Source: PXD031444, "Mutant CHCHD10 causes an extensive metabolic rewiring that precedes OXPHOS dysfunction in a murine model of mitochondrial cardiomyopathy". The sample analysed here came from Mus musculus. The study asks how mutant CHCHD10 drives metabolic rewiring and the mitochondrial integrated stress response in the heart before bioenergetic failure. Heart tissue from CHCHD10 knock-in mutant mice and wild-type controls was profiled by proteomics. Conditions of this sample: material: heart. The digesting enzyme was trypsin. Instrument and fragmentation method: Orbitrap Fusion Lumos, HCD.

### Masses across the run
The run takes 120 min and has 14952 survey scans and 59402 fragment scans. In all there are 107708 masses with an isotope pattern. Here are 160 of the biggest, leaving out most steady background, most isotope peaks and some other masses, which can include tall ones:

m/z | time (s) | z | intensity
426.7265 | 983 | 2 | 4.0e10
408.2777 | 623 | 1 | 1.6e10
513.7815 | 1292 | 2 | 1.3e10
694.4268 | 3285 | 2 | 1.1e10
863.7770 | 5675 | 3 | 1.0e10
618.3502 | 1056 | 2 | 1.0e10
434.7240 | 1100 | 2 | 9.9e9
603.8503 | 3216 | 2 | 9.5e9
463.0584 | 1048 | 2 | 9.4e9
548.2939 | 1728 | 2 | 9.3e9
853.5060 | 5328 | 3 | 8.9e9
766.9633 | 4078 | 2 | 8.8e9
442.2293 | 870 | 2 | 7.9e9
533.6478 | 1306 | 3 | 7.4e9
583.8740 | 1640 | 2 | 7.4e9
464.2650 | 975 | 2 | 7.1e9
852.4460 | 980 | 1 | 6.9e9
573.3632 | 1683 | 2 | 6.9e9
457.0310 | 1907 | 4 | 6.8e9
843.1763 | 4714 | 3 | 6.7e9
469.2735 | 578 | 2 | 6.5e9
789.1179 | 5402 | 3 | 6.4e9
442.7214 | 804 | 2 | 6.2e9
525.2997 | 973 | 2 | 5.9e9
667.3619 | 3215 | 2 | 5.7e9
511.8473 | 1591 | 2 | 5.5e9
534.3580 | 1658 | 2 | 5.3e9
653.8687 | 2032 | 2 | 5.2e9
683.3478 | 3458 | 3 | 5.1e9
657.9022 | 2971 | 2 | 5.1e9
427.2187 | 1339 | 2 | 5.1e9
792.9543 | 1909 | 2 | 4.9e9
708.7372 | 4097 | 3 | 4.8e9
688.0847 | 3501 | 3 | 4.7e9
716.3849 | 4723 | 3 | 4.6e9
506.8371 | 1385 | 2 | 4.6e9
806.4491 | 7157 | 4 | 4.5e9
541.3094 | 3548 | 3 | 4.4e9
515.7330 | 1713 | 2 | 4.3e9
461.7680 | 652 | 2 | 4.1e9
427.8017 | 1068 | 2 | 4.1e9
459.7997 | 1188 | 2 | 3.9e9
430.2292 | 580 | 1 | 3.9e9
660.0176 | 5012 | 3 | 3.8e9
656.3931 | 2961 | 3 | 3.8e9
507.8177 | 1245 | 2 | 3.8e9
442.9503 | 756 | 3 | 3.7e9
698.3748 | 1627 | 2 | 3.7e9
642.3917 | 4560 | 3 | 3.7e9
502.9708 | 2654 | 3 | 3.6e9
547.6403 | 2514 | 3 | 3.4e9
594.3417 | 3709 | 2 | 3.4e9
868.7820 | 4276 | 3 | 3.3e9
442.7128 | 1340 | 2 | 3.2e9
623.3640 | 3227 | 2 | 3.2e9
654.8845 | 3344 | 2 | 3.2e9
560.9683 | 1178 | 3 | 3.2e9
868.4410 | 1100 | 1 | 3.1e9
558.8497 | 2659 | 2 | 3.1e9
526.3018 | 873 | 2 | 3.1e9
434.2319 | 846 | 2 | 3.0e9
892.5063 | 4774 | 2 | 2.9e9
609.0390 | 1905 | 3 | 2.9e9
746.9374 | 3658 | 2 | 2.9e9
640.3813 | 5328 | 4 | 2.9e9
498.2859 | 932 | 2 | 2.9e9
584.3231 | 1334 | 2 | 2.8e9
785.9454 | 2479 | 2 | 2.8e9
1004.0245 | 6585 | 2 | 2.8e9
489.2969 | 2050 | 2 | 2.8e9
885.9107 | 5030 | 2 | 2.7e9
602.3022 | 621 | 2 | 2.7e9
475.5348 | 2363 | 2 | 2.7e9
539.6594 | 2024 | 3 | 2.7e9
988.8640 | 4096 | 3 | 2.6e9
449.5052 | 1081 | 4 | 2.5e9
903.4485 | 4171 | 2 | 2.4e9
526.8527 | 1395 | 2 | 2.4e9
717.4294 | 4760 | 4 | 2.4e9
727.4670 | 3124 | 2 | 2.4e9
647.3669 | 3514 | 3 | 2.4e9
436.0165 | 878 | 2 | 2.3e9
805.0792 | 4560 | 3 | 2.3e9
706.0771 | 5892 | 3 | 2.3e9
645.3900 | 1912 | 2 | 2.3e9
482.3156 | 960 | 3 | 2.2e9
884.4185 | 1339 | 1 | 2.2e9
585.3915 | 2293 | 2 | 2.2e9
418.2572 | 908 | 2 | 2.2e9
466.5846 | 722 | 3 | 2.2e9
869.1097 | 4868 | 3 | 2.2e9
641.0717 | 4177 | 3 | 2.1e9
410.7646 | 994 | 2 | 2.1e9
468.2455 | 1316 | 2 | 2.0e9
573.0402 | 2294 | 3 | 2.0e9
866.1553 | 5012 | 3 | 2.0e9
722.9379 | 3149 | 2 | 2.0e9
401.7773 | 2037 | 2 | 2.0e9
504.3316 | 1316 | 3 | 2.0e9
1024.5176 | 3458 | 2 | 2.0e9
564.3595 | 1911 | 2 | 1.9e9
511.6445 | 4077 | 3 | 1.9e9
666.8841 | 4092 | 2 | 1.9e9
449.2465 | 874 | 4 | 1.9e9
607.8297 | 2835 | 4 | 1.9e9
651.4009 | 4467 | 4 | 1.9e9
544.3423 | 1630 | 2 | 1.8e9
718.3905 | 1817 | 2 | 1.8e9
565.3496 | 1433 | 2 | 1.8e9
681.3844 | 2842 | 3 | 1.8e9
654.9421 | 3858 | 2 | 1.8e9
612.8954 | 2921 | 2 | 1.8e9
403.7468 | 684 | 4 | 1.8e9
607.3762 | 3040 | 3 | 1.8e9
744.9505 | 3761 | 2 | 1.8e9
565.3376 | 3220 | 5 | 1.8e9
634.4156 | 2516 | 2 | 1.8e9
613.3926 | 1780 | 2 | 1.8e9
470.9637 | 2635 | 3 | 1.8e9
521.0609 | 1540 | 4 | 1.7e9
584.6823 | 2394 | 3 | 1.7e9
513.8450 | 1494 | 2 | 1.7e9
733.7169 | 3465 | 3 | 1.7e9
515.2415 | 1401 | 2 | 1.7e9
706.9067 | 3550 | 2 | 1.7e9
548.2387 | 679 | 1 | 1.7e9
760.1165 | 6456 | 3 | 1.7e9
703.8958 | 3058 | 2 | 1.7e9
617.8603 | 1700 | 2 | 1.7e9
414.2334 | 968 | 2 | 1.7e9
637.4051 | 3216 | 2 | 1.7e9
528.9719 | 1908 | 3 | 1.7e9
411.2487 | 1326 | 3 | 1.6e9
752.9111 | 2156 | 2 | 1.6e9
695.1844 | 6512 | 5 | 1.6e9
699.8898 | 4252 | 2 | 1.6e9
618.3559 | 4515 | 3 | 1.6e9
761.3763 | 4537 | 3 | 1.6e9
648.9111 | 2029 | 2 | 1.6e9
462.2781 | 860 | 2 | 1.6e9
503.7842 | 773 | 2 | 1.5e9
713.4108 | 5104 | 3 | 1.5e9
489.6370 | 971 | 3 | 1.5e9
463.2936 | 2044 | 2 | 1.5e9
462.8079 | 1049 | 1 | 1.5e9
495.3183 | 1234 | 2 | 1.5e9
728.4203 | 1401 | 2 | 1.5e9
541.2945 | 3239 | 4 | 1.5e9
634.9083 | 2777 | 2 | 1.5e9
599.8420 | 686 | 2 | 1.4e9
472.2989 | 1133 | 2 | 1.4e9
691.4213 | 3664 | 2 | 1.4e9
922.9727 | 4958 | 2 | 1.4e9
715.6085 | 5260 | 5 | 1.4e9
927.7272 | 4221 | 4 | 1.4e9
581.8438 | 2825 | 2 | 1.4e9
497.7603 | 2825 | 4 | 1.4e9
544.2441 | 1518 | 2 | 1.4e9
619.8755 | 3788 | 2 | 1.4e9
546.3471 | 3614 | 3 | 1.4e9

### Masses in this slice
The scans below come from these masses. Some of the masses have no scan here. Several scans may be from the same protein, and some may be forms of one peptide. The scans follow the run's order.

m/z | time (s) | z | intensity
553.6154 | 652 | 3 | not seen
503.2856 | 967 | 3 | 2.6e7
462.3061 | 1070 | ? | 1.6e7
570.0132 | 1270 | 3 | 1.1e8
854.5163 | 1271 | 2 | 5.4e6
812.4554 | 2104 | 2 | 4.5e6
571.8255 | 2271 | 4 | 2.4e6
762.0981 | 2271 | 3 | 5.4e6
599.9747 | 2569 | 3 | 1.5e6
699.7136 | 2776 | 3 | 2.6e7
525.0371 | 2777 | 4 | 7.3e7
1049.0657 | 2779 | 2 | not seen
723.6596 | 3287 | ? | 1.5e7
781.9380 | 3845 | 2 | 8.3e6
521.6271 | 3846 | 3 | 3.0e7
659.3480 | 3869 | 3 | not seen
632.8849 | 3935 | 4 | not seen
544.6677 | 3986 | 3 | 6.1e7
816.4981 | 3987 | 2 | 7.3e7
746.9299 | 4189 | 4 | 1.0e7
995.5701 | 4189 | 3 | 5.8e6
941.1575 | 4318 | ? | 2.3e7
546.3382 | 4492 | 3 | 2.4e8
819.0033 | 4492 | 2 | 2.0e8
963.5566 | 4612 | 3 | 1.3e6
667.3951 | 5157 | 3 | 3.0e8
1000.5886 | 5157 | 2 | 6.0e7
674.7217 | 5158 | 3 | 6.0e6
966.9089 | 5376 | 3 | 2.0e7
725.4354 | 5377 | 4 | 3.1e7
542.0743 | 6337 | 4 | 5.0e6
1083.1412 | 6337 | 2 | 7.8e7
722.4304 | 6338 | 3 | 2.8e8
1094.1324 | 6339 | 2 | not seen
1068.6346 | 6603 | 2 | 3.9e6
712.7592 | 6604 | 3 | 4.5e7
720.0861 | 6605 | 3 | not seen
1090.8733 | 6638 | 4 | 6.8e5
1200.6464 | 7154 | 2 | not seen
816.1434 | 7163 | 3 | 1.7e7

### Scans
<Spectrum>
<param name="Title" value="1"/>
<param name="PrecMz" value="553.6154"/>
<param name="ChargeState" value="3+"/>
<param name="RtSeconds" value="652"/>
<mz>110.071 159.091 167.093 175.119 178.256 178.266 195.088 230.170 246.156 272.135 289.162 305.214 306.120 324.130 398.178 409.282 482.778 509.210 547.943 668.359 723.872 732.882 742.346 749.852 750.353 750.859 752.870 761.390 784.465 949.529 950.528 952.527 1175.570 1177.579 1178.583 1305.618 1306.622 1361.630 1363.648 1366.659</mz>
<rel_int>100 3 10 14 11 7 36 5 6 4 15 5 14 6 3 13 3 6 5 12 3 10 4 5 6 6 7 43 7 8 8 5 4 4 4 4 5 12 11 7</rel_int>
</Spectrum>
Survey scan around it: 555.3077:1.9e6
Peak identities: y1 +R = 175.119, y2 +N = 289.162, y5++ +NK(+304.21)E = 482.778, y8++ +GQW = 668.359, y9++ +E = 732.882, y10++ +G = 761.390, b2 +HG = 195.088, b3 +E = 324.130, b5 +GQ = 509.210, y2-NH3 = 272.135, y9-H2O++ = 723.872, y10-NH3++ = 752.870, b3-H2O = 306.120, a2 = 167.093, parent-NH3+++ = 547.943, imm(H) = 110.071, imm(W) = 159.091, whole tag = 305.214
Sequence: HGEGQWNK(+304.21)ENR
P(correct): 0.99

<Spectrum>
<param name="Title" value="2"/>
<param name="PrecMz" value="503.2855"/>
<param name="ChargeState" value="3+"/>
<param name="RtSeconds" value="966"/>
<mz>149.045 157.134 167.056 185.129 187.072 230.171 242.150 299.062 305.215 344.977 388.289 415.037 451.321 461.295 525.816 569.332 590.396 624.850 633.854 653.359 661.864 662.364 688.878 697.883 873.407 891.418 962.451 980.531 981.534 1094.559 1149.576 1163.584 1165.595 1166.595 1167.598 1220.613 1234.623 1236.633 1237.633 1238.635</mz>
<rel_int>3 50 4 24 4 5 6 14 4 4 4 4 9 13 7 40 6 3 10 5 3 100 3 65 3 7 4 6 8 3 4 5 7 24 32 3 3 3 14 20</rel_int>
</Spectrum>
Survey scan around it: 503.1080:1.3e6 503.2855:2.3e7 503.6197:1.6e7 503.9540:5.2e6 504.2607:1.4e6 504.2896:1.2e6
Peak identities: y1 +K(+304.21) = 451.321, y5++ = 461.295, y6++ +E = 525.816, y7++ +S = 569.332, y8++ +E = 633.854, y9++ +G = 662.364, y10++ +A = 697.883, b2 +LA = 185.129, b3 +G = 242.150, y2-NH3 = 590.396, y8-H2O++ = 624.850, y9-H2O++ = 653.359, y10-H2O++ = 688.878, a2 = 157.134, internal-GE = 187.072, whole tag = 305.215
Sequence: LAGESESNLRK(+304.21)
P(correct): 0.99

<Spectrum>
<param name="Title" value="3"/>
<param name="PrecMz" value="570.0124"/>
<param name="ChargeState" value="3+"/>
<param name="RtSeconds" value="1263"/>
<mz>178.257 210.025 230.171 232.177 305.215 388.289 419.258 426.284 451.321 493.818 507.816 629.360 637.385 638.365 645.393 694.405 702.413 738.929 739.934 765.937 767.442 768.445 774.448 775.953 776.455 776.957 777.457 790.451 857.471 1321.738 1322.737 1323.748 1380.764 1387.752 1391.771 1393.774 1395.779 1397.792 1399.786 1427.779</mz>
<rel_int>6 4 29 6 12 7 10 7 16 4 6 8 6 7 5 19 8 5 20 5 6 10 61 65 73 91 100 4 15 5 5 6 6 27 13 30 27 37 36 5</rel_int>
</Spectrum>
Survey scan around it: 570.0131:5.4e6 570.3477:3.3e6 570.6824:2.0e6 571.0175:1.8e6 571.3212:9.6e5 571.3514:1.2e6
Peak identities: y1 +K(+304.21) = 451.321, y3 +GE = 637.385, y4 +G = 694.405, y5 +Y = 857.471, y6++ +K(+304.21) = 645.393, b1 +(+304.21)-N = 419.258, b2++ +K(+304.21) = 426.284, b3++ +Y = 507.816, b6++ +GGE = 629.360, whole tag = 305.215
Sequence: (+304.21)-NK(+304.21)YGGEK(+304.21)
P(correct): 0.90

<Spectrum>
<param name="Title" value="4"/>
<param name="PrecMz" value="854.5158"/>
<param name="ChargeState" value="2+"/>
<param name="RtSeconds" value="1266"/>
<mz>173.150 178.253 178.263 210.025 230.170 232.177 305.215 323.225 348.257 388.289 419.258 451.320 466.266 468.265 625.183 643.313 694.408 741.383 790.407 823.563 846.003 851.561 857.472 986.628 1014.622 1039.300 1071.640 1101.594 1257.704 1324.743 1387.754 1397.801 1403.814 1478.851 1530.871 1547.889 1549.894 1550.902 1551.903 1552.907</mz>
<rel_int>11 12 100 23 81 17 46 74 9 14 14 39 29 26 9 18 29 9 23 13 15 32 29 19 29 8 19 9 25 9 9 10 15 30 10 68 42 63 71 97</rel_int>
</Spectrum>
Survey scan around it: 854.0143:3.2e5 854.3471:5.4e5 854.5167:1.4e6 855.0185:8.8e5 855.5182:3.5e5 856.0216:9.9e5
Same neutral mass as scan 3, in a different charge state and at about the same time. Shared peaks include scan 3's b1, y1, y4 and y5.
Peak identities: y1 +K(+304.21) = 451.320, y4 +GGE = 694.408, y5 +Y = 857.472, b1 +(+304.21)-N = 419.258, b2 +K(+304.21) = 851.561, b3 +Y = 1014.622, b4 +G = 1071.640, b6 +GE = 1257.704, a2 = 823.563, a3 = 986.628, parent-NH3++ = 846.003, whole tag = 305.215
Sequence: (+304.21)-NK(+304.21)YGGEK(+304.21)
P(correct): 0.99

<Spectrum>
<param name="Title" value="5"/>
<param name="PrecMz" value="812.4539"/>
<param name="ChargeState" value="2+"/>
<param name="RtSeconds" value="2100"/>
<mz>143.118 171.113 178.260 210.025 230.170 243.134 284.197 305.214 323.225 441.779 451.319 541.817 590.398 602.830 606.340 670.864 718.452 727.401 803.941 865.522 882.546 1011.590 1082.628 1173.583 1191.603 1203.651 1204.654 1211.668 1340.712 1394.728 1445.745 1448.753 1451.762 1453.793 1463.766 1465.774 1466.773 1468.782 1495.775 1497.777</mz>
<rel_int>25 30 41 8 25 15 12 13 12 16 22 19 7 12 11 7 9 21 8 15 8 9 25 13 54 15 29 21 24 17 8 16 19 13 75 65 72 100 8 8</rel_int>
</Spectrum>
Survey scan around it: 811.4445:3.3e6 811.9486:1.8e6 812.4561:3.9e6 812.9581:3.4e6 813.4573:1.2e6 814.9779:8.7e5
Peak identities: y1 +K(+304.21) = 451.319, y4 +FQR = 882.546, y5 +E = 1011.590, y6 +A = 1082.628, y6++ = 541.817, y7 +E = 1211.668, y7++ = 606.340, y8 +E = 1340.712, y8++ = 670.864, y9 +L = 1453.793, y9++ = 727.401, b2 +AV = 171.113, b3 +L = 284.197, b10 = 1173.583, y2-NH3 = 590.398, y3-NH3 = 718.452, y4-NH3 = 865.522, a2 = 143.118, parent-NH3++ = 803.941, whole tag = 305.214
Sequence: AVLEEAEFQRK(+304.21)
P(correct): 0.99

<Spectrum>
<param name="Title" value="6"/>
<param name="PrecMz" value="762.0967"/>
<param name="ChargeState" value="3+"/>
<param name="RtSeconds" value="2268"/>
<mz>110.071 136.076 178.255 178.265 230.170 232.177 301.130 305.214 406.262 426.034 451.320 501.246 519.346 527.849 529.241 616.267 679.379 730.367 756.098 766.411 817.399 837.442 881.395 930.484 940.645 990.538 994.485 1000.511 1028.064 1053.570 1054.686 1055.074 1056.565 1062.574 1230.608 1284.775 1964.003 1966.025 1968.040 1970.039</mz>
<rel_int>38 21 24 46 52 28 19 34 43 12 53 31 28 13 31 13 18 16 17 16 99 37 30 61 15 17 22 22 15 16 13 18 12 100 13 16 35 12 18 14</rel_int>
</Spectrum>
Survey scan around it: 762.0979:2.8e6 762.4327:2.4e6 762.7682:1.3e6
Peak identities: y1 +K(+304.21) = 451.320, y3 +GK(+304.21) = 940.645, y4 +N = 1054.686, y4++ = 527.849, y6 +TE = 1284.775, b1 +(+304.21)-T = 406.262, b2 +L = 519.346, b3 +C(+57.02) = 679.379, b4 +S = 766.411, b5 +A = 837.442, b6 +Y = 1000.511, b8 +TE = 1230.608, parent-H2O+++ = 756.098, imm(Y) = 136.076, whole tag = 305.214
Sequence: (+304.21)-TLC(+57.02)SAYTENGK(+304.21)K(+304.21)
P(correct): 0.99

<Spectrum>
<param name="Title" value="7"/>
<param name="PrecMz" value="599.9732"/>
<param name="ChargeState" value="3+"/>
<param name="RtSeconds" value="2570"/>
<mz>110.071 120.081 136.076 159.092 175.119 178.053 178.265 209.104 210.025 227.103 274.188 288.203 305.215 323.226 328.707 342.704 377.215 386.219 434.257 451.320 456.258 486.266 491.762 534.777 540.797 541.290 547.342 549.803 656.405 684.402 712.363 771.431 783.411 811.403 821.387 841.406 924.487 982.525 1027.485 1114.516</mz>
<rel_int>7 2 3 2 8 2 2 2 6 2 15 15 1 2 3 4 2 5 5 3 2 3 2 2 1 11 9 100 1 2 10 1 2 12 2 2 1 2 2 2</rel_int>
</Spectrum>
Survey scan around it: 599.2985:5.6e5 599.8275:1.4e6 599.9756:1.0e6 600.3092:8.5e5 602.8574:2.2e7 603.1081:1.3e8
Peak identities: y1 +R = 175.119, y2 +V = 274.188, y4 +PD = 486.266, y6 +PE = 712.363, y7 +E = 841.406, y8 +W = 1027.485, y9 +S = 1114.516, b1 +(+304.21)-E = 434.257, b2 +L = 547.342, b3 +H = 684.402, b3++ = 342.704, b4 +S = 771.431, b4++ = 386.219, b4-H2O++ = 377.215, b6-H2O++ = 534.777, a3 = 656.405, imm(H) = 110.071, imm(W) = 159.092, whole tag = 305.215
Sequence: (+304.21)-ELHSWEPEPDVR
P(correct): 0.99

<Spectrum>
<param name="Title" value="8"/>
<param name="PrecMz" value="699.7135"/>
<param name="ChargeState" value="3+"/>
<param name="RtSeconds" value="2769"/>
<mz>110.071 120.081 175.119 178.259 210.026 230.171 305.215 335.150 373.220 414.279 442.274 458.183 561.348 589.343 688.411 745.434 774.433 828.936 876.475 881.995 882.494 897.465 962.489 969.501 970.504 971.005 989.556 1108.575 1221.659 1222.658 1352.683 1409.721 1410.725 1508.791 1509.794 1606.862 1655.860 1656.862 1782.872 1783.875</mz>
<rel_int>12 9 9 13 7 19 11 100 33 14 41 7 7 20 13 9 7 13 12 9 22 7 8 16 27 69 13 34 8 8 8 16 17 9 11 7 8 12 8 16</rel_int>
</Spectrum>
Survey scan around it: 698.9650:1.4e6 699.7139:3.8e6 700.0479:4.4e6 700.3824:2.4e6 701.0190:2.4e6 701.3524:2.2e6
Peak identities: y1 +R = 175.119, y2 +C(+57.02) = 335.150, y6 = 1108.575, y7 +L = 1221.659, y9 +GM = 1409.721, y10 +V = 1508.791, y11 +F = 1655.860, b1 +(+304.21)-H = 442.274, b2 +F = 589.343, b3 +V = 688.411, b4 +G = 745.434, b4++ = 373.220, b5 +M = 876.475, b6 +L = 989.556, b10++ = 881.995, a1 = 414.279, a2 = 561.348, internal-PEK(+304.21)D = 774.433, imm(H) = 110.071, imm(F) = 120.081, whole tag = 305.215, y7 13C = 1222.658, y9 13C = 1410.725, y10 13C = 1509.794, y11 13C = 1656.862
Sequence: (+304.21)-HFVGMLPEK(+304.21)DC(+57.02)R
P(correct): 0.99

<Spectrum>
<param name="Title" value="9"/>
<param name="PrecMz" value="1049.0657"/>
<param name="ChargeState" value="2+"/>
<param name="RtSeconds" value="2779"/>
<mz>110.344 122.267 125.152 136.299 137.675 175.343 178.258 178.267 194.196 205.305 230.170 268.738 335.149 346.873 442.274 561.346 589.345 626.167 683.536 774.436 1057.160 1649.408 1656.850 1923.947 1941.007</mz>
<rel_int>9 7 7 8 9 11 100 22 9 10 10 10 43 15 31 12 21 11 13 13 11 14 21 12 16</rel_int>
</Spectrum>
The same neutral mass as scan 8, in a different charge state and at about the same time. Recurring here: that scan's b1, b2 and y2.
Peak identities: y2 +C(+57.02)R = 335.149, b1 +(+304.21)-H = 442.274, b2 +F = 589.345, a2 = 561.346, internal-PEK(+304.21)D = 774.436
Sequence: (+304.21)-HFVGMLPEK(+304.21)DC(+57.02)R
P(correct): 0.90

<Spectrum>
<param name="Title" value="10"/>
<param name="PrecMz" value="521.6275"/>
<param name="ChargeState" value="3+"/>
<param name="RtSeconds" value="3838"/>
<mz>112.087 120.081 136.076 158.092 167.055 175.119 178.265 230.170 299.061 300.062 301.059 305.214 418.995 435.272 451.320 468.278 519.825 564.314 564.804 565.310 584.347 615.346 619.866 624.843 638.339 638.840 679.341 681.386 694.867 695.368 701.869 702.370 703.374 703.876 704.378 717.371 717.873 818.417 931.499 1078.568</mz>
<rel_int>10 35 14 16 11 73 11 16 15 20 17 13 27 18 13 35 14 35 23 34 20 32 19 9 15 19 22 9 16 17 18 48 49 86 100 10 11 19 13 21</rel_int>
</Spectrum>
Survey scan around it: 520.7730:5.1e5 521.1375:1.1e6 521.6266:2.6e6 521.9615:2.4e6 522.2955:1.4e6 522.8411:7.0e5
Peak identities: y1 +R = 175.119, y3 +FL = 435.272, y4 +E = 564.314, y5 +D = 679.341, b1 +(+304.21)-Y = 468.278, b2 +F = 615.346, b6++ = 564.804, b7++ +F = 638.339, y1-NH3 = 158.092, y6-NH3 = 818.417, y7-NH3 = 931.499, y8-NH3 = 1078.568, imm(R-NH3) = 112.087, imm(F) = 120.081, imm(Y) = 136.076, whole tag = 305.214, b7++ 13C = 638.840
Sequence: (+304.21)-YFIRDEFLR
P(correct): 0.99

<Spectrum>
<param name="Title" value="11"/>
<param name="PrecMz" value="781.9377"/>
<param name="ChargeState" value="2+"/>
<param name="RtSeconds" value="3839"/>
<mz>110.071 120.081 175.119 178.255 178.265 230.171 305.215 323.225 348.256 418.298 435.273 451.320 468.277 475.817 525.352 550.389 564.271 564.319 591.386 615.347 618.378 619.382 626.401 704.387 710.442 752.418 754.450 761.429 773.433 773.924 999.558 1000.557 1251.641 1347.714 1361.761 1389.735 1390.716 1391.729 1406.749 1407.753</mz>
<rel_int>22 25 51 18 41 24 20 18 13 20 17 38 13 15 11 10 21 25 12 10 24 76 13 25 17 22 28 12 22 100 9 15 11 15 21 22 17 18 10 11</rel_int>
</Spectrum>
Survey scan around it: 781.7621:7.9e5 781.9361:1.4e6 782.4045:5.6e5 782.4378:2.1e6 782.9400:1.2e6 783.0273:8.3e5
Same neutral mass as scan 10, in a different charge state and at about the same time. Shared peaks include that scan's b1, b2, y1, y3 and y4.
Peak identities: y1 +R = 175.119, y3 +FL = 435.273, y4 +E = 564.319, b1 +(+304.21)-Y = 468.277, b2 +F = 615.347, b5 +IRD = 999.558, imm(F) = 120.081, whole tag = 305.215
Sequence: (+304.21)-YFIRDEFLR
P(correct): 0.98

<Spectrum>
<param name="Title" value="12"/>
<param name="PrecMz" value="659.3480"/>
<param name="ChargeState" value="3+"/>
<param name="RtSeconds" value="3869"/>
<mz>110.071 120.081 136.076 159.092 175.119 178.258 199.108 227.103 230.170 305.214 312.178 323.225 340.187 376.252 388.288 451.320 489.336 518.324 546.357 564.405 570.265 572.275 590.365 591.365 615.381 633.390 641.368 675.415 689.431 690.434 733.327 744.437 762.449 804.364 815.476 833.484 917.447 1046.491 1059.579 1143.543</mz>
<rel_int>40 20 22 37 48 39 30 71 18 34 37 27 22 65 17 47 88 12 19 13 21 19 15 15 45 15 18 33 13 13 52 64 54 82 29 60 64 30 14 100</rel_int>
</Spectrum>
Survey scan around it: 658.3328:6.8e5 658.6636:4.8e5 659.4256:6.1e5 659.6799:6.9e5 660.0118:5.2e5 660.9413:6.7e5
Peak identities: y1 +R = 175.119, y2 +H = 312.178, y4 +EE = 570.265, y5 +Y = 733.327, y6 +A = 804.364, y7 +L = 917.447, y8 +E = 1046.491, y9 +P = 1143.543, y9++ = 572.275, b1 +(+304.21)-A = 376.252, b2 +I = 489.336, b3 +W = 675.415, b4 +S = 762.449, b5 +A = 833.484, b7 +PE = 1059.579, b4-H2O = 744.437, b5-H2O = 815.476, internal-PE-CO = 199.108, internal-PE = 227.103, internal-PEL = 340.187, imm(H) = 110.071, imm(Y) = 136.076, imm(W) = 159.092, whole tag = 305.214
Sequence: (+304.21)-AIWSAPELAYEEHR
P(correct): 0.99

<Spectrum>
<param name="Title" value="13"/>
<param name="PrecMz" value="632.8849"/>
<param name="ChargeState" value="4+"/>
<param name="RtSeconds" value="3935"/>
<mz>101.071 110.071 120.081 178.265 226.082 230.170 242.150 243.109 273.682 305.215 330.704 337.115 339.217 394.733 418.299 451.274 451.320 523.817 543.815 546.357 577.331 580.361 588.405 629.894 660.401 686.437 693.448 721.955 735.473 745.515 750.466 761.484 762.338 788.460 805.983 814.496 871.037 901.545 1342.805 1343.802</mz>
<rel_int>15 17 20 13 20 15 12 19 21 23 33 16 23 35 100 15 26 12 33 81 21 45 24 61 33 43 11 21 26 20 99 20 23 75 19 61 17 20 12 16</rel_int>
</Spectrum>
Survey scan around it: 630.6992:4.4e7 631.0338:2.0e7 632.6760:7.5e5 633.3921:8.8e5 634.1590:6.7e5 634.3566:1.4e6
Peak identities: y1 +K(+304.21) = 451.320, y4 +PNV = 761.484, y6++ +ER = 523.817, y7++ +I = 580.361, y8++ +V = 629.894, y9++ +I = 686.437, y10++ +A = 721.955, y11++ +G = 750.466, y12++ +Q = 814.496, y13++ +L = 871.037, b1 +(+304.21)-L = 418.299, b2 +Q = 546.357, b3 +N = 660.401, b4 +Q = 788.460, b5 +L = 901.545, y12-NH3++ = 805.983, internal-QL = 242.150, internal-QN = 243.109, imm(Q) = 101.071, whole tag = 305.215
Sequence: (+304.21)-LQNQLQGAIVIERPNVK(+304.21)
P(correct): 0.99

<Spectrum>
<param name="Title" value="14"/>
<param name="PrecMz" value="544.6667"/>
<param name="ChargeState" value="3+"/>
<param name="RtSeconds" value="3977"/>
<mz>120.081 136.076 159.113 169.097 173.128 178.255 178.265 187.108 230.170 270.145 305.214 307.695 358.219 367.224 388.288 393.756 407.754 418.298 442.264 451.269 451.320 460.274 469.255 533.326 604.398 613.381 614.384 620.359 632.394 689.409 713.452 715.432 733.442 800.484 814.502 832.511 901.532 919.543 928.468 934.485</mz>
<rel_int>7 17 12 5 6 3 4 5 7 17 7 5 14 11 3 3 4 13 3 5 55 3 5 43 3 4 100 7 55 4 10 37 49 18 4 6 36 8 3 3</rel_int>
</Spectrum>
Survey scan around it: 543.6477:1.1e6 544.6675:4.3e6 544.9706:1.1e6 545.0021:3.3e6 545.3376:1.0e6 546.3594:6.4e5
Peak identities: y1 +K(+304.21) = 451.320, y2 +Y = 614.384, y2++ = 307.695, y3 +V = 713.452, y4 +S = 800.484, b1 +(+304.21)-I = 418.298, b2 +D = 533.326, b3 +V = 632.394, b4 +T = 733.442, b5 +V = 832.511, b6 +S = 919.543, b4-H2O = 715.432, b5-H2O = 814.502, b6-H2O = 901.532, a3 = 604.398, internal-VS-CO = 159.113, internal-VS-H2O = 169.097, internal-VS = 187.108, imm(Y) = 136.076, whole tag = 305.214
Sequence: (+304.21)-IDVTVSVYK(+304.21)
P(correct): 0.99

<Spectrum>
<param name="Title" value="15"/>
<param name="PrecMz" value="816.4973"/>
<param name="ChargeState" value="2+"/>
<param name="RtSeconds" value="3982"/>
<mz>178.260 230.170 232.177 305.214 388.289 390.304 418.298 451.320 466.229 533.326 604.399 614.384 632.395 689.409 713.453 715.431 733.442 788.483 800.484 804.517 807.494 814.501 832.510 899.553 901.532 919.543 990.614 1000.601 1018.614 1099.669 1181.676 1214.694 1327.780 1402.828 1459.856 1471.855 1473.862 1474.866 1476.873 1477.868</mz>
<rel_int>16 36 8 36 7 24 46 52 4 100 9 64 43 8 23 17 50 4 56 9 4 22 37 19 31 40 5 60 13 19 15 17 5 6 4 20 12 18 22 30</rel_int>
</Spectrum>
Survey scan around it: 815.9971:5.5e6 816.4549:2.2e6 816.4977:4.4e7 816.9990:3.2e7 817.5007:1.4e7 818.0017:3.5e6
The same neutral mass as scan 14, at another charge and at about the same time. The peaks in common include scan 14's b3, b4, b5, b6, y1, y2, y3 and y4.
Peak identities: y1 +K(+304.21) = 451.320, y2 +Y = 614.384, y3 +V = 713.453, y4 +S = 800.484, y5 +V = 899.553, y6 +T = 1000.601, y7 +V = 1099.669, y8 +D = 1214.694, b1 +(+304.21)-I = 418.298, b2 +D = 533.326, b3 +V = 632.395, b4 +T = 733.442, b5 +V = 832.510, b6 +S = 919.543, b7 +V = 1018.614, b8 +Y = 1181.676, b4-H2O = 715.431, b5-H2O = 814.501, b6-H2O = 901.532, a1 = 390.304, a3 = 604.399, a5 = 804.517, a7 = 990.614, parent-H2O++ = 807.494, whole tag = 305.214
Sequence: (+304.21)-IDVTVSVYK(+304.21)
P(correct): 0.99

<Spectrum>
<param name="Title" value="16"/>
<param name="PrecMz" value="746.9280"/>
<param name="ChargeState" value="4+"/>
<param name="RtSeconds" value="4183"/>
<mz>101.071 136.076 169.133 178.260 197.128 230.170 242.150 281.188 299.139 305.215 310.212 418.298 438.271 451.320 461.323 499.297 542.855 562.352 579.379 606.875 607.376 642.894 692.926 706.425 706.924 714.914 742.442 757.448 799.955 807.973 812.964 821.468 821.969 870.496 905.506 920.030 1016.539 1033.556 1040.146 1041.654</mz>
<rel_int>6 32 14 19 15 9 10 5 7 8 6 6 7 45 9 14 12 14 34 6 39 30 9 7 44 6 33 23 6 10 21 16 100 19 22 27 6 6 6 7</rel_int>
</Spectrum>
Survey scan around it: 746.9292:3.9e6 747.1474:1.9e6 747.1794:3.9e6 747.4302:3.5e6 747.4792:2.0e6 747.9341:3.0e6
Peak identities: y1 +K(+304.21) = 451.320, y2 +Q = 579.379, y3 +Y = 742.442, y4 +Y = 905.506, y5 +Q = 1033.556, b1 +(+304.21)-L = 418.298, b3++ +K(+304.21)A = 461.323, b4++ +Y = 542.855, b5++ +E = 607.376, b6++ +A = 642.894, b7++ +Q = 706.924, b8++ +T = 757.448, b9++ +E = 821.969, b10++ +P = 870.496, b11++ +V = 920.030, y2-NH3 = 562.352, y5-NH3 = 1016.539, b9-H2O++ = 812.964, internal-PV-CO = 169.133, internal-PV = 197.128, internal-LQ = 242.150, internal-PVL = 310.212, internal-PVLQ = 438.271, imm(Q) = 101.071, imm(Y) = 136.076, whole tag = 305.215
Sequence: (+304.21)-LK(+304.21)AYEAQTEPVLQYYQK(+304.21)
P(correct): 0.99

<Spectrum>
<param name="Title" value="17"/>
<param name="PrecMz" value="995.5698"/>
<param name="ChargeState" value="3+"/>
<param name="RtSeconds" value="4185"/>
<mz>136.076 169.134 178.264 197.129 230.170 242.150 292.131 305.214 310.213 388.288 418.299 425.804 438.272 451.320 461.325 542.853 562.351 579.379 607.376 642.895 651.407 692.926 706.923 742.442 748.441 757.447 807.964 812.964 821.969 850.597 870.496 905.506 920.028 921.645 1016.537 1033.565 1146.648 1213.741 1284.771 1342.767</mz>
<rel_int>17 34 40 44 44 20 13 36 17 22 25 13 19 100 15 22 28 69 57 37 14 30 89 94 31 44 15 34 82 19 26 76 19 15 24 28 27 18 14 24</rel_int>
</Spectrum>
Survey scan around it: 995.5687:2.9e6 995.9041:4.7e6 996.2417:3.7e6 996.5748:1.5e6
The same neutral mass as scan 16, at another charge and at about the same time. Recurring here: scan 16's b9++, b10++, b11++, y1, y2, y3, y4 and y5.
Peak identities: y1 +K(+304.21) = 451.320, y2 +Q = 579.379, y3 +Y = 742.442, y4 +Y = 905.506, y5 +Q = 1033.565, y6 +L = 1146.648, y8 +PV = 1342.767, b1 +(+304.21)-L = 418.299, b2 +K(+304.21) = 850.597, b2++ = 425.804, b3 +A = 921.645, b3++ = 461.325, b4++ +Y = 542.853, b5 +E = 1213.741, b5++ = 607.376, b6 +A = 1284.771, b6++ = 642.895, b7++ +Q = 706.923, b8++ +T = 757.447, b9++ +E = 821.969, b10++ +P = 870.496, b11++ +V = 920.028, y2-NH3 = 562.351, y5-NH3 = 1016.537, b8-H2O++ = 748.441, b9-H2O++ = 812.964, internal-PV-CO = 169.134, internal-PV = 197.129, internal-LQ = 242.150, internal-QY = 292.131, internal-PVL = 310.213, internal-PVLQ = 438.272, imm(Y) = 136.076, whole tag = 305.214
Sequence: (+304.21)-LK(+304.21)AYEAQTEPVLQYYQK(+304.21)
P(correct): 0.99

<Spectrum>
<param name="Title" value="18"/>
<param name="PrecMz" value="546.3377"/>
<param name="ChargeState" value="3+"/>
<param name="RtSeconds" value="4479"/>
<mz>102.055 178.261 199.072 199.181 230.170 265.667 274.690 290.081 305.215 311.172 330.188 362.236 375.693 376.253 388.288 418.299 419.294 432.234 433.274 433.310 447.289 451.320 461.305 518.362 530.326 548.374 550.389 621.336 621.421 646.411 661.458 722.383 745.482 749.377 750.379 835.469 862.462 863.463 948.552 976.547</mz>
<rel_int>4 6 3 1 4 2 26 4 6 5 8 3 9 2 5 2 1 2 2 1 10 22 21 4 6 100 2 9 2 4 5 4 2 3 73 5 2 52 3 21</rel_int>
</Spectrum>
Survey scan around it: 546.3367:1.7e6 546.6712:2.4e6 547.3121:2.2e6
Peak identities: y1 +K(+304.21) = 451.320, y2 +P = 548.374, y2++ = 274.690, y3 +I = 661.458, b1 +(+304.21)-G = 362.236, b2 +V = 461.305, b3 +C(+57.02) = 621.336, b4 +E = 750.379, b5 +L = 863.463, b6 +L = 976.547, a2 = 433.310, a4 = 722.383, a5 = 835.469, a6 = 948.552, internal-C(+57.02)E = 290.081, imm(E) = 102.055, whole tag = 305.215
Sequence: (+304.21)-GVC(+57.02)ELLIPK(+304.21)
P(correct): 0.99

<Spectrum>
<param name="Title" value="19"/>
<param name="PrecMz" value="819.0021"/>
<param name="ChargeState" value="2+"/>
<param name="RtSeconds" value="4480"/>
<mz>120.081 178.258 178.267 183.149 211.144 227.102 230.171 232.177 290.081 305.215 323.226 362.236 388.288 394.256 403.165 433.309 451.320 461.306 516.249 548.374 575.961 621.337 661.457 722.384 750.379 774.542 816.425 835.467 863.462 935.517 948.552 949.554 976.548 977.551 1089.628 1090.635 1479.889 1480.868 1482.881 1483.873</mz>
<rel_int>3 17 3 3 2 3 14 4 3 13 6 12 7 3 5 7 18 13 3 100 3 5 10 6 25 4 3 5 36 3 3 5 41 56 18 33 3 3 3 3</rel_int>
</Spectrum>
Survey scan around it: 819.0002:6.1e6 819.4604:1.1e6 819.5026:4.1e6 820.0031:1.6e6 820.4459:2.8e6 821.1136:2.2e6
The same neutral mass as scan 18, at another charge and at about the same time. Recurring here: that scan's b2, b3, b4, b5, b6, y1, y2 and y3.
Peak identities: y1 +K(+304.21) = 451.320, y2 +P = 548.374, y3 +I = 661.457, y4 +L = 774.542, b1 +(+304.21)-G = 362.236, b2 +V = 461.306, b3 +C(+57.02) = 621.337, b4 +E = 750.379, b5 +L = 863.462, b6 +L = 976.548, b7 +I = 1089.628, a2 = 433.309, a4 = 722.384, a5 = 835.467, a6 = 948.552, internal-IP-CO = 183.149, internal-IP = 211.144, internal-C(+57.02)E = 290.081, internal-C(+57.02)EL = 403.165, internal-C(+57.02)ELL = 516.249, whole tag = 305.215
Sequence: (+304.21)-GVC(+57.02)ELLIPK(+304.21)
P(correct): 0.99

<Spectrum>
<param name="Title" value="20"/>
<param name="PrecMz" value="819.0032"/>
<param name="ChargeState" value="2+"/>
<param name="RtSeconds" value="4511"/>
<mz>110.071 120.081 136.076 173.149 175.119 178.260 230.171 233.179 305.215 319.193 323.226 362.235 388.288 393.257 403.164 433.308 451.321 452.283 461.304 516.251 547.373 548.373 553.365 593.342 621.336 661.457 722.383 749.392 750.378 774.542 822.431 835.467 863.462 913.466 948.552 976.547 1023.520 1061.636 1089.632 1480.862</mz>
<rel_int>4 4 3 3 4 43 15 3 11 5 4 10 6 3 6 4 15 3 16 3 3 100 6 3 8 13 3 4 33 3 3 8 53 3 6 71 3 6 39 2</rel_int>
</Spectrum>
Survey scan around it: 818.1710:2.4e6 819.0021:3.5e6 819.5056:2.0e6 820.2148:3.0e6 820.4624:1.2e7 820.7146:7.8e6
The same neutral mass as scan 18, in a different charge state. The peaks in common include scan 18's b2, b3, b4, b5, b6, y1, y2 and y3.
Peak identities: y1 +K(+304.21) = 451.321, y2 +P = 548.373, y3 +I = 661.457, y4 +L = 774.542, b1 +(+304.21)-G = 362.235, b2 +V = 461.304, b3 +C(+57.02) = 621.336, b4 +E = 750.378, b5 +L = 863.462, b6 +L = 976.547, b7 +I = 1089.632, a2 = 433.308, a3 = 593.342, a4 = 722.383, a5 = 835.467, a6 = 948.552, a7 = 1061.636, internal-C(+57.02)EL = 403.164, internal-C(+57.02)ELL = 516.251, whole tag = 305.215
Sequence: (+304.21)-GVC(+57.02)ELLIPK(+304.21)
P(correct): 0.99

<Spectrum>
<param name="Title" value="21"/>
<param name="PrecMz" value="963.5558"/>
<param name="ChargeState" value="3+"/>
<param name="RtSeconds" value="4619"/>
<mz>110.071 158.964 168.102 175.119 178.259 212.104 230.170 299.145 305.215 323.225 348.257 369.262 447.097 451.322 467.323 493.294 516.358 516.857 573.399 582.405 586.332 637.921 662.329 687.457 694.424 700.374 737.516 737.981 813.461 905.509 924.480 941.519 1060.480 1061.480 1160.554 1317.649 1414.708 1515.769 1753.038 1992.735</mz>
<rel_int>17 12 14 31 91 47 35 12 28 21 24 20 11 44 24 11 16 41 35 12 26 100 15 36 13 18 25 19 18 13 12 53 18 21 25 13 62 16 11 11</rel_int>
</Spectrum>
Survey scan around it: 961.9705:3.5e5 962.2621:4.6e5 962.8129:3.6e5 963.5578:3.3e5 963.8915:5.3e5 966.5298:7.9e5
Peak identities: y1 +R = 175.119, y5 = 586.332, y6 +N = 700.374, y7 +I = 813.461, y8 +Q = 941.519, y12 = 1317.649, y13 +P = 1414.708, y14 +T = 1515.769, b1 +(+304.21)-K(+304.21) = 737.516, b1++ = 369.262, b3++ +PV = 467.323, b4++ +V = 516.857, b5++ +L = 573.399, b6++ +E = 637.921, b7++ +V = 687.457, b8++ +T = 737.981, internal-NP = 212.104, whole tag = 305.215
Sequence: (+304.21)-K(+304.21)PVVLEVTPGGFDQINPVTNR
P(correct): 0.99

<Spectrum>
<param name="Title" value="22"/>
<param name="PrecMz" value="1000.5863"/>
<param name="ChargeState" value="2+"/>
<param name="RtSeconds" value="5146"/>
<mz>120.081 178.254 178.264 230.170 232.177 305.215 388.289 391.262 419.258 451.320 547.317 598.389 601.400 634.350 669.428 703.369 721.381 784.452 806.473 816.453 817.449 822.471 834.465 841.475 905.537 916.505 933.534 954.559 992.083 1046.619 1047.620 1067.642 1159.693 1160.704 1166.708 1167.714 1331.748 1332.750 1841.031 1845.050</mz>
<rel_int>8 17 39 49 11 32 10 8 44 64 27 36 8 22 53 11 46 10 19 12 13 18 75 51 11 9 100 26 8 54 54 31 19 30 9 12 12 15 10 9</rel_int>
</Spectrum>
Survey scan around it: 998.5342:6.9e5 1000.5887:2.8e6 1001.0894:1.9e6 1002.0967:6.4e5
Peak identities: y1 +K(+304.21) = 451.320, y2 +F = 598.389, y3 +A = 669.428, y4 +D = 784.452, y5 +G = 841.475, y6 +I = 954.559, y7 +L = 1067.642, y8 +V = 1166.708, b1 +(+304.21)-N = 419.258, b2 +Q = 547.317, b3 +S = 634.350, b4 +S = 721.381, b5 +L = 834.465, b6 +V = 933.534, b7 +L = 1046.619, b8 +I = 1159.693, b10 +GD = 1331.748, b4-H2O = 703.369, b5-H2O = 816.453, b6-NH3 = 916.505, a1 = 391.262, a5 = 806.473, a6 = 905.537, parent-NH3++ = 992.083, imm(F) = 120.081, whole tag = 305.215, b7 13C = 1047.620, y8 13C = 1167.714, b10 13C = 1332.750
Sequence: (+304.21)-NQSSLVLIGDAFK(+304.21)
P(correct): 0.99

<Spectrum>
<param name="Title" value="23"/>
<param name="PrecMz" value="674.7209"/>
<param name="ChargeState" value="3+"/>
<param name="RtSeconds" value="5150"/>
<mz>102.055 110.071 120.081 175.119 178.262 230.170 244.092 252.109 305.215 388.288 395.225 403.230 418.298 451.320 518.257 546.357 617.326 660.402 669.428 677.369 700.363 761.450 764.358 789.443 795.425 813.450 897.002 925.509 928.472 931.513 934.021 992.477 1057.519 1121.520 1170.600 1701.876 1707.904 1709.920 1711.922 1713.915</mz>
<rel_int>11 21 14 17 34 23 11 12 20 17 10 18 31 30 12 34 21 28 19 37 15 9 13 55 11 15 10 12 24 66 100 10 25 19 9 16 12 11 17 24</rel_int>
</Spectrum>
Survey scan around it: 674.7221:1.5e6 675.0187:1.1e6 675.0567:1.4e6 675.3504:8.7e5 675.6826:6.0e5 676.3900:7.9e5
Peak identities: -
Sequence: not identified

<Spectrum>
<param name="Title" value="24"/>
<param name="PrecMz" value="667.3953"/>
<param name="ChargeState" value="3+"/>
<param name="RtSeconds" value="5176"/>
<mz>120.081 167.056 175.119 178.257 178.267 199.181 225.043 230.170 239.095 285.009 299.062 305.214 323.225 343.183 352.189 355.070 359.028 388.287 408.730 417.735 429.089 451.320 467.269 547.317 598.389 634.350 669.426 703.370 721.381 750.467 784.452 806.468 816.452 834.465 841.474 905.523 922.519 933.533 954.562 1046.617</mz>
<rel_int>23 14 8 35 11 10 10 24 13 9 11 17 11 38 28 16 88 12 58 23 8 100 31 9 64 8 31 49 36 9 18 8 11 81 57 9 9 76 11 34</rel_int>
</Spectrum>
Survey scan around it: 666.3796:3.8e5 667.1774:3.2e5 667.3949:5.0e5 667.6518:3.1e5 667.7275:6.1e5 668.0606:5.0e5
The same neutral mass as scan 22, in a different charge state. Recurring here: that scan's b6, b7, y1, y2, y3, y4, y5 and y6.
Peak identities: y1 +K(+304.21) = 451.320, y2 +F = 598.389, y3 +A = 669.426, y4 +D = 784.452, y5 +G = 841.474, y6 +I = 954.562, b2 +(+304.21)-NQ = 547.317, b3 +S = 634.350, b4 +S = 721.381, b5 +L = 834.465, b6 +V = 933.533, b7 +L = 1046.617, b4-H2O = 703.370, b5-H2O = 816.452, a5 = 806.468, imm(F) = 120.081, whole tag = 305.214
Sequence: (+304.21)-NQSSLVLIGDAFK(+304.21)
P(correct): 0.99

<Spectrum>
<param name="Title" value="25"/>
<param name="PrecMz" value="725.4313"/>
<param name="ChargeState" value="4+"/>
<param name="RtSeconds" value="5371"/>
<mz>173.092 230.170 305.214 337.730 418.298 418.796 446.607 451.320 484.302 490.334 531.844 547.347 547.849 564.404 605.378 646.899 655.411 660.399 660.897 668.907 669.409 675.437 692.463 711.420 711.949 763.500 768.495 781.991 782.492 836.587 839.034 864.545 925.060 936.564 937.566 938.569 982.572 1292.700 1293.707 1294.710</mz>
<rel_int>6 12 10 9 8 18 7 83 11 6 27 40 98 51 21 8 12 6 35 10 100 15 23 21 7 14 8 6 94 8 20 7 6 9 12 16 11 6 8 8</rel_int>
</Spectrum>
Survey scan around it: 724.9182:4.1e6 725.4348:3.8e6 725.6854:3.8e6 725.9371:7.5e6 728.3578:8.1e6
Peak identities: y1 +K(+304.21) = 451.320, y2 +L = 564.404, y3 +Q = 692.463, y4 +A = 763.500, y5 +T = 864.545, b2 +(+304.21)-K(+304.21)V = 836.587, b2++ = 418.796, b4++ +PE = 531.844, b5++ +F = 605.378, b6++ +Q = 669.409, b8++ +LL = 782.492, b9++ +I = 839.034, b11++ +GD = 925.060, b12++ +D = 982.572, y3-NH3 = 675.437, b6-H2O++ = 660.399, b6-NH3++ = 660.897, internal-AT = 173.092, whole tag = 305.214
Sequence: (+304.21)-K(+304.21)VPEFQLLIGDDATAQLK(+304.21)
P(correct): 0.99

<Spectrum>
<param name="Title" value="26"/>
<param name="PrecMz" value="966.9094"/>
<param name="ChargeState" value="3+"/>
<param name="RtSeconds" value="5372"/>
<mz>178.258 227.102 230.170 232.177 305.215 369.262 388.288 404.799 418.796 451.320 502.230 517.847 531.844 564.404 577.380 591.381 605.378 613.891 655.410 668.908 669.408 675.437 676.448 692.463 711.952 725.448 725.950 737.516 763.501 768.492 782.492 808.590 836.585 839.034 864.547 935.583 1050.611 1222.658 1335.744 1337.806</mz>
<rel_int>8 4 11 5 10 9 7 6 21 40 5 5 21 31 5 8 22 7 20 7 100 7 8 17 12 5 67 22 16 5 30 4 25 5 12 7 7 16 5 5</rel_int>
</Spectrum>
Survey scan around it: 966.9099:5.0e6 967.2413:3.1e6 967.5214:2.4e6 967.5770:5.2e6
The same neutral mass as scan 25, at another charge and at about the same time. Shared peaks include scan 25's b6++, b8++, b9++, y1, y2, y3, y4 and y5.
Peak identities: y1 +K(+304.21) = 451.320, y2 +L = 564.404, y3 +Q = 692.463, y4 +A = 763.501, y5 +T = 864.547, y6 +A = 935.583, y7 +D = 1050.611, y9 +GD = 1222.658, y10 +I = 1335.744, b1 +(+304.21)-K(+304.21) = 737.516, b1++ = 369.262, b2 +V = 836.585, b2++ = 418.796, b4++ +PE = 531.844, b5++ +F = 605.378, b6 +Q = 1337.806, b6++ = 669.408, b7++ +L = 725.950, b8++ +L = 782.492, b9++ +I = 839.034, y3-NH3 = 675.437, a2 = 808.590, internal-PE = 227.102, internal-PEFQ = 502.230, whole tag = 305.215
Sequence: (+304.21)-K(+304.21)VPEFQLLIGDDATAQLK(+304.21)
P(correct): 0.99

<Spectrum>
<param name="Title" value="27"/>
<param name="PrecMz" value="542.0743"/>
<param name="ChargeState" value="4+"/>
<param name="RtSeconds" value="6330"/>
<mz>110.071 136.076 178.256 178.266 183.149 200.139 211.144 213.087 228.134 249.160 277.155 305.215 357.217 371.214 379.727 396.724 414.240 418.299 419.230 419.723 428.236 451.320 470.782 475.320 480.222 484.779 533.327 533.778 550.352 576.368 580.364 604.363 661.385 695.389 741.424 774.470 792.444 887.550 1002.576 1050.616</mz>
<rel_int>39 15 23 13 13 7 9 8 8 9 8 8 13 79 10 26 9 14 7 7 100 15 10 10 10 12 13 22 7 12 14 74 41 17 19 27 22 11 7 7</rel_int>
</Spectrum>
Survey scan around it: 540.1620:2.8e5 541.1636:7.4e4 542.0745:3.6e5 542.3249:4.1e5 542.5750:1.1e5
Peak identities: y1 +K(+304.21) = 451.320, y2 +E = 580.364, y3 +D = 695.389, y4 +P = 792.444, y4++ = 396.724, y6 +PL = 1002.576, b1 +(+304.21)-L = 418.299, b2 +D = 533.327, b3 +Q = 661.385, b4 +L = 774.470, b5 +I = 887.550, b6 +Y = 1050.616, imm(Y) = 136.076, whole tag = 305.215
Sequence: (+304.21)-LDQLIYIPLPDEK(+304.21)
P(correct): 0.99

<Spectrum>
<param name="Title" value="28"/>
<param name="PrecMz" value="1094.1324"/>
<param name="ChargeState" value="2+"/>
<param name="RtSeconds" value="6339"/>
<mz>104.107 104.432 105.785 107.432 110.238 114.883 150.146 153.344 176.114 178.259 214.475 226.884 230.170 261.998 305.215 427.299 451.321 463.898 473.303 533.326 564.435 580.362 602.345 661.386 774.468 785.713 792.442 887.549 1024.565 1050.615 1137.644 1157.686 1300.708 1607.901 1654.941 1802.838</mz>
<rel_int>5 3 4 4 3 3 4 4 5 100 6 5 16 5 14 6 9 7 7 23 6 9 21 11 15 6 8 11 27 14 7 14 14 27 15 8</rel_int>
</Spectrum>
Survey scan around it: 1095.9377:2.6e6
Compared with scan 27, the neutral mass is about 21.98 Da heavier. The peaks in common include scan 27's b2, b3, b4, b5, b6, y1 and y2. Shifted by that mass: that scan's y6 to 1024.565.
Peak identities: y1 +K(+304.21) = 451.321, y2 +E = 580.362, y6 = 1024.565, y7 +I = 1137.644, y8 +Y = 1300.708, y11 +QLI = 1654.941, b2 +(+304.21)-LD = 533.326, b3 +Q = 661.386, b4 +L = 774.468, b5 +I = 887.549, b6 +Y = 1050.615, b11 = 1607.901, whole tag = 305.215
Sequence: (+304.21)-LDQLIYIPLPDEK(+304.21) with a sodium ion in place of a proton (+21.982 Da); the site is not settled
P(correct): 0.90

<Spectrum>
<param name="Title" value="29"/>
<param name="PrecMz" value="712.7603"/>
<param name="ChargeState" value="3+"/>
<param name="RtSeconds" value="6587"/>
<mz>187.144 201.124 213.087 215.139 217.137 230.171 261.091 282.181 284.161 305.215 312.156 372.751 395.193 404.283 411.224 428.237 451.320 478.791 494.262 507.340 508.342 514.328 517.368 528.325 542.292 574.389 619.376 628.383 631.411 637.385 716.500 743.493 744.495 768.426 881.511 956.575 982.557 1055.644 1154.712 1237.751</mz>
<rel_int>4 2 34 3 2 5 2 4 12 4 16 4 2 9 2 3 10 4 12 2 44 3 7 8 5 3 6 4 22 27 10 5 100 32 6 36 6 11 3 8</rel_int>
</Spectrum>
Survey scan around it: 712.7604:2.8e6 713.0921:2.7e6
Peak identities: y1 +K(+304.21) = 451.320, y2 +G = 508.342, y3 +E = 637.385, y4 +M = 768.426, y5 +I = 881.511, y6 +T = 982.557, b1 +(+304.21)-V = 404.283, b2 +I = 517.368, b3 +G = 574.389, b4 +G = 631.411, b5 +L = 744.495, b7 +PD = 956.575, b8 +V = 1055.644, b9 +V = 1154.712, y3-H2O = 619.376, b10-H2O = 1237.751, a5 = 716.500, internal-TI-CO = 187.144, internal-VT = 201.124, internal-PD = 213.087, internal-TI = 215.139, internal-ME = 261.091, internal-PDV = 312.156, internal-PDVV = 411.224, whole tag = 305.215
Sequence: (+304.21)-VIGGLPDVVTIMEGK(+304.21)
P(correct): 0.99

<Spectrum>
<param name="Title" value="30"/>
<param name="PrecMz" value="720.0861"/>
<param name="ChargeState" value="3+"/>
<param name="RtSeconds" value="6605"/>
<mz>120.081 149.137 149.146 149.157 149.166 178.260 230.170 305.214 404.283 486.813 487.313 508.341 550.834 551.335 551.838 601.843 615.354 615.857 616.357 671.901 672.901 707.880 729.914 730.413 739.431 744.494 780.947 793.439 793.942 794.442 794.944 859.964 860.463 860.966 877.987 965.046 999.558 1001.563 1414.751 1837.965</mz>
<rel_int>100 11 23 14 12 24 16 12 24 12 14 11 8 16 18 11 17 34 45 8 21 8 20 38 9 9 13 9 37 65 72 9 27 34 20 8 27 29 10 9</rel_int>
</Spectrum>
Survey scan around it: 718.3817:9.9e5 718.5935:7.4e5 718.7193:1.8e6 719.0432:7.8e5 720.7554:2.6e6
Peak identities: -
Sequence: not identified

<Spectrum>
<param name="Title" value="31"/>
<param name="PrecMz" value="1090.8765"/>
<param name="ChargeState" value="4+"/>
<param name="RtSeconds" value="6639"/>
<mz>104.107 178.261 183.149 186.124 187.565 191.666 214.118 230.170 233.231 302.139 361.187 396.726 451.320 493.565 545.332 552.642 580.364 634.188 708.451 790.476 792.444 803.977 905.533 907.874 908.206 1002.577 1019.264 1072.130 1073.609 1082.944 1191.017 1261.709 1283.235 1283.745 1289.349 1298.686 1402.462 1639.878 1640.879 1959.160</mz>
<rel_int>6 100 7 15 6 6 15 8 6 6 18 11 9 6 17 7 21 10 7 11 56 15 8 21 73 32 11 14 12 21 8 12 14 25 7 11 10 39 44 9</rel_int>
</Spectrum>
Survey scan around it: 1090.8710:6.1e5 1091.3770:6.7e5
Against scan 27, this peptide measures about 2195.21 Da heavier. The peaks in common include that scan's y1, y2, y4, y4++ and y6.
Peak identities: y1 +K(+304.21) = 451.320, y2 +E = 580.364, y4 +PD = 792.444, y4++ = 396.726, y5 +L = 905.533, y6 +P = 1002.577, y21+++ = 907.874, b2 +NV = 214.118, b3 +F = 361.187, b12 = 1298.686, b15 +IID = 1639.878, y8-NH3 = 1261.709, a2 = 186.124, b15 13C = 1640.879
Sequence: NVFIIGATNRPDIIDPAILRPGRLDQLIYIPLPDEK(+304.21)
P(correct): 0.90

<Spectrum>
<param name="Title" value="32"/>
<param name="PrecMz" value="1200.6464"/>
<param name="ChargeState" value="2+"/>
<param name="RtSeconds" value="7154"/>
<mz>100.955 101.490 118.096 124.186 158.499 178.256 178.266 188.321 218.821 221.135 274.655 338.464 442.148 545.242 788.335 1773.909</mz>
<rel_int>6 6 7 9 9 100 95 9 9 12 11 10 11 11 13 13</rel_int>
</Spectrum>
Peak identities: -
Sequence: unassigned

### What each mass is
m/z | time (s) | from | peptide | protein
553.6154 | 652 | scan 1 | HGEGQWNK(+304.21)ENR | Bpgm
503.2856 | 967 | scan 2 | LAGESESNLRK(+304.21) | Vcp
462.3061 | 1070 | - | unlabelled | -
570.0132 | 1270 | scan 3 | (+304.21)-NK(+304.21)YGGEK(+304.21) | Myom2
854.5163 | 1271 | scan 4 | (+304.21)-NK(+304.21)YGGEK(+304.21) | Myom2
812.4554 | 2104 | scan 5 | AVLEEAEFQRK(+304.21) | Myom2
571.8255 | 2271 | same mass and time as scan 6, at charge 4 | (+304.21)-TLC(+57.02)SAYTENGK(+304.21)K(+304.21) | Pm20d2
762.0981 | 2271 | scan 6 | (+304.21)-TLC(+57.02)SAYTENGK(+304.21)K(+304.21) | Pm20d2
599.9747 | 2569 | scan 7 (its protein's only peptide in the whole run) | (+304.21)-ELHSWEPEPDVR | Hgh1 (rests on one peptide)
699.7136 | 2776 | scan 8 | (+304.21)-HFVGMLPEK(+304.21)DC(+57.02)R | Dstn
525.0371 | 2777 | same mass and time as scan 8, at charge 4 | (+304.21)-HFVGMLPEK(+304.21)DC(+57.02)R | Dstn
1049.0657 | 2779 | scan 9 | (+304.21)-HFVGMLPEK(+304.21)DC(+57.02)R | Dstn
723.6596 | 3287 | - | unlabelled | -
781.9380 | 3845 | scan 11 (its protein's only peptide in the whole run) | (+304.21)-YFIRDEFLR | Gnas (rests on one peptide)
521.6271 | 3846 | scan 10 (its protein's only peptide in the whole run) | (+304.21)-YFIRDEFLR | Gnas (rests on one peptide)
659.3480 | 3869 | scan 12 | (+304.21)-AIWSAPELAYEEHR | Pm20d2
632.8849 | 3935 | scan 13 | (+304.21)-LQNQLQGAIVIERPNVK(+304.21) | Vps4b
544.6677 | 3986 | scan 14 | (+304.21)-IDVTVSVYK(+304.21) | Myom2
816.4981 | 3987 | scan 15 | (+304.21)-IDVTVSVYK(+304.21) | Myom2
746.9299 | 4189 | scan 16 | (+304.21)-LK(+304.21)AYEAQTEPVLQYYQK(+304.21) | Ak3
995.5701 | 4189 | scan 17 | (+304.21)-LK(+304.21)AYEAQTEPVLQYYQK(+304.21) | Ak3
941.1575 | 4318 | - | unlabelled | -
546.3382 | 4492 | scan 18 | (+304.21)-GVC(+57.02)ELLIPK(+304.21) | Myom2
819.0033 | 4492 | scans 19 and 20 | (+304.21)-GVC(+57.02)ELLIPK(+304.21) | Myom2
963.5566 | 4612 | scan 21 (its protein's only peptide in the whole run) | (+304.21)-K(+304.21)PVVLEVTPGGFDQINPVTNR | Dnajc13 (rests on one peptide)
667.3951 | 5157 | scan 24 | (+304.21)-NQSSLVLIGDAFK(+304.21) | Myom2
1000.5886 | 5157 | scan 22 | (+304.21)-NQSSLVLIGDAFK(+304.21) | Myom2
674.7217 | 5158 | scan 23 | unlabelled | -
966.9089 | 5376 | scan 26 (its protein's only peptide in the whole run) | (+304.21)-K(+304.21)VPEFQLLIGDDATAQLK(+304.21) | Mpi (rests on one peptide)
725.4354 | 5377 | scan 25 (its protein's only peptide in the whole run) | (+304.21)-K(+304.21)VPEFQLLIGDDATAQLK(+304.21) | Mpi (rests on one peptide)
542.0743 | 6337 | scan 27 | (+304.21)-LDQLIYIPLPDEK(+304.21) | Vcp
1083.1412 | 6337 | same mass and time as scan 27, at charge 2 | (+304.21)-LDQLIYIPLPDEK(+304.21) | Vcp
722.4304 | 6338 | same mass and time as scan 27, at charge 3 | (+304.21)-LDQLIYIPLPDEK(+304.21) | Vcp
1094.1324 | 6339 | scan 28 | (+304.21)-LDQLIYIPLPDEK(+304.21) with a sodium ion in place of a proton (+21.982 Da); the site is not settled | Vcp
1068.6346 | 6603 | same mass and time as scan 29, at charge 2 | (+304.21)-VIGGLPDVVTIMEGK(+304.21) | Myom2
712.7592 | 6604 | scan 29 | (+304.21)-VIGGLPDVVTIMEGK(+304.21) | Myom2
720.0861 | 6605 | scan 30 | unlabelled | -
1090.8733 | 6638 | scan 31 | NVFIIGATNRPDIIDPAILRPGRLDQLIYIPLPDEK(+304.21) | Vcp
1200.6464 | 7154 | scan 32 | unlabelled | -
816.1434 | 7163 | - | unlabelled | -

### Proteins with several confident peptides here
- Scans 2, 27, 28 and 31: 3 peptides of Transitional endoplasmic reticulum ATPase (Vcp, Q01853). These scans cover residues 278-288 and 616-651 of its 806 residues.
- Scans 3, 4, 5, 14, 15, 18, 19, 20, 22, 24 and 29: 6 peptides of Myomesin 2 (Myom2, Q14BI5). These scans cover residues 1099-1122, 1181-1189, 1346-1360 and 1422-1437 of its 1463 residues.
- Scans 6 and 12: 2 peptides of Xaa-Arg dipeptidase (Pm20d2, A3KG59). These scans cover residues 43-56 and 317-328 of its 431 residues.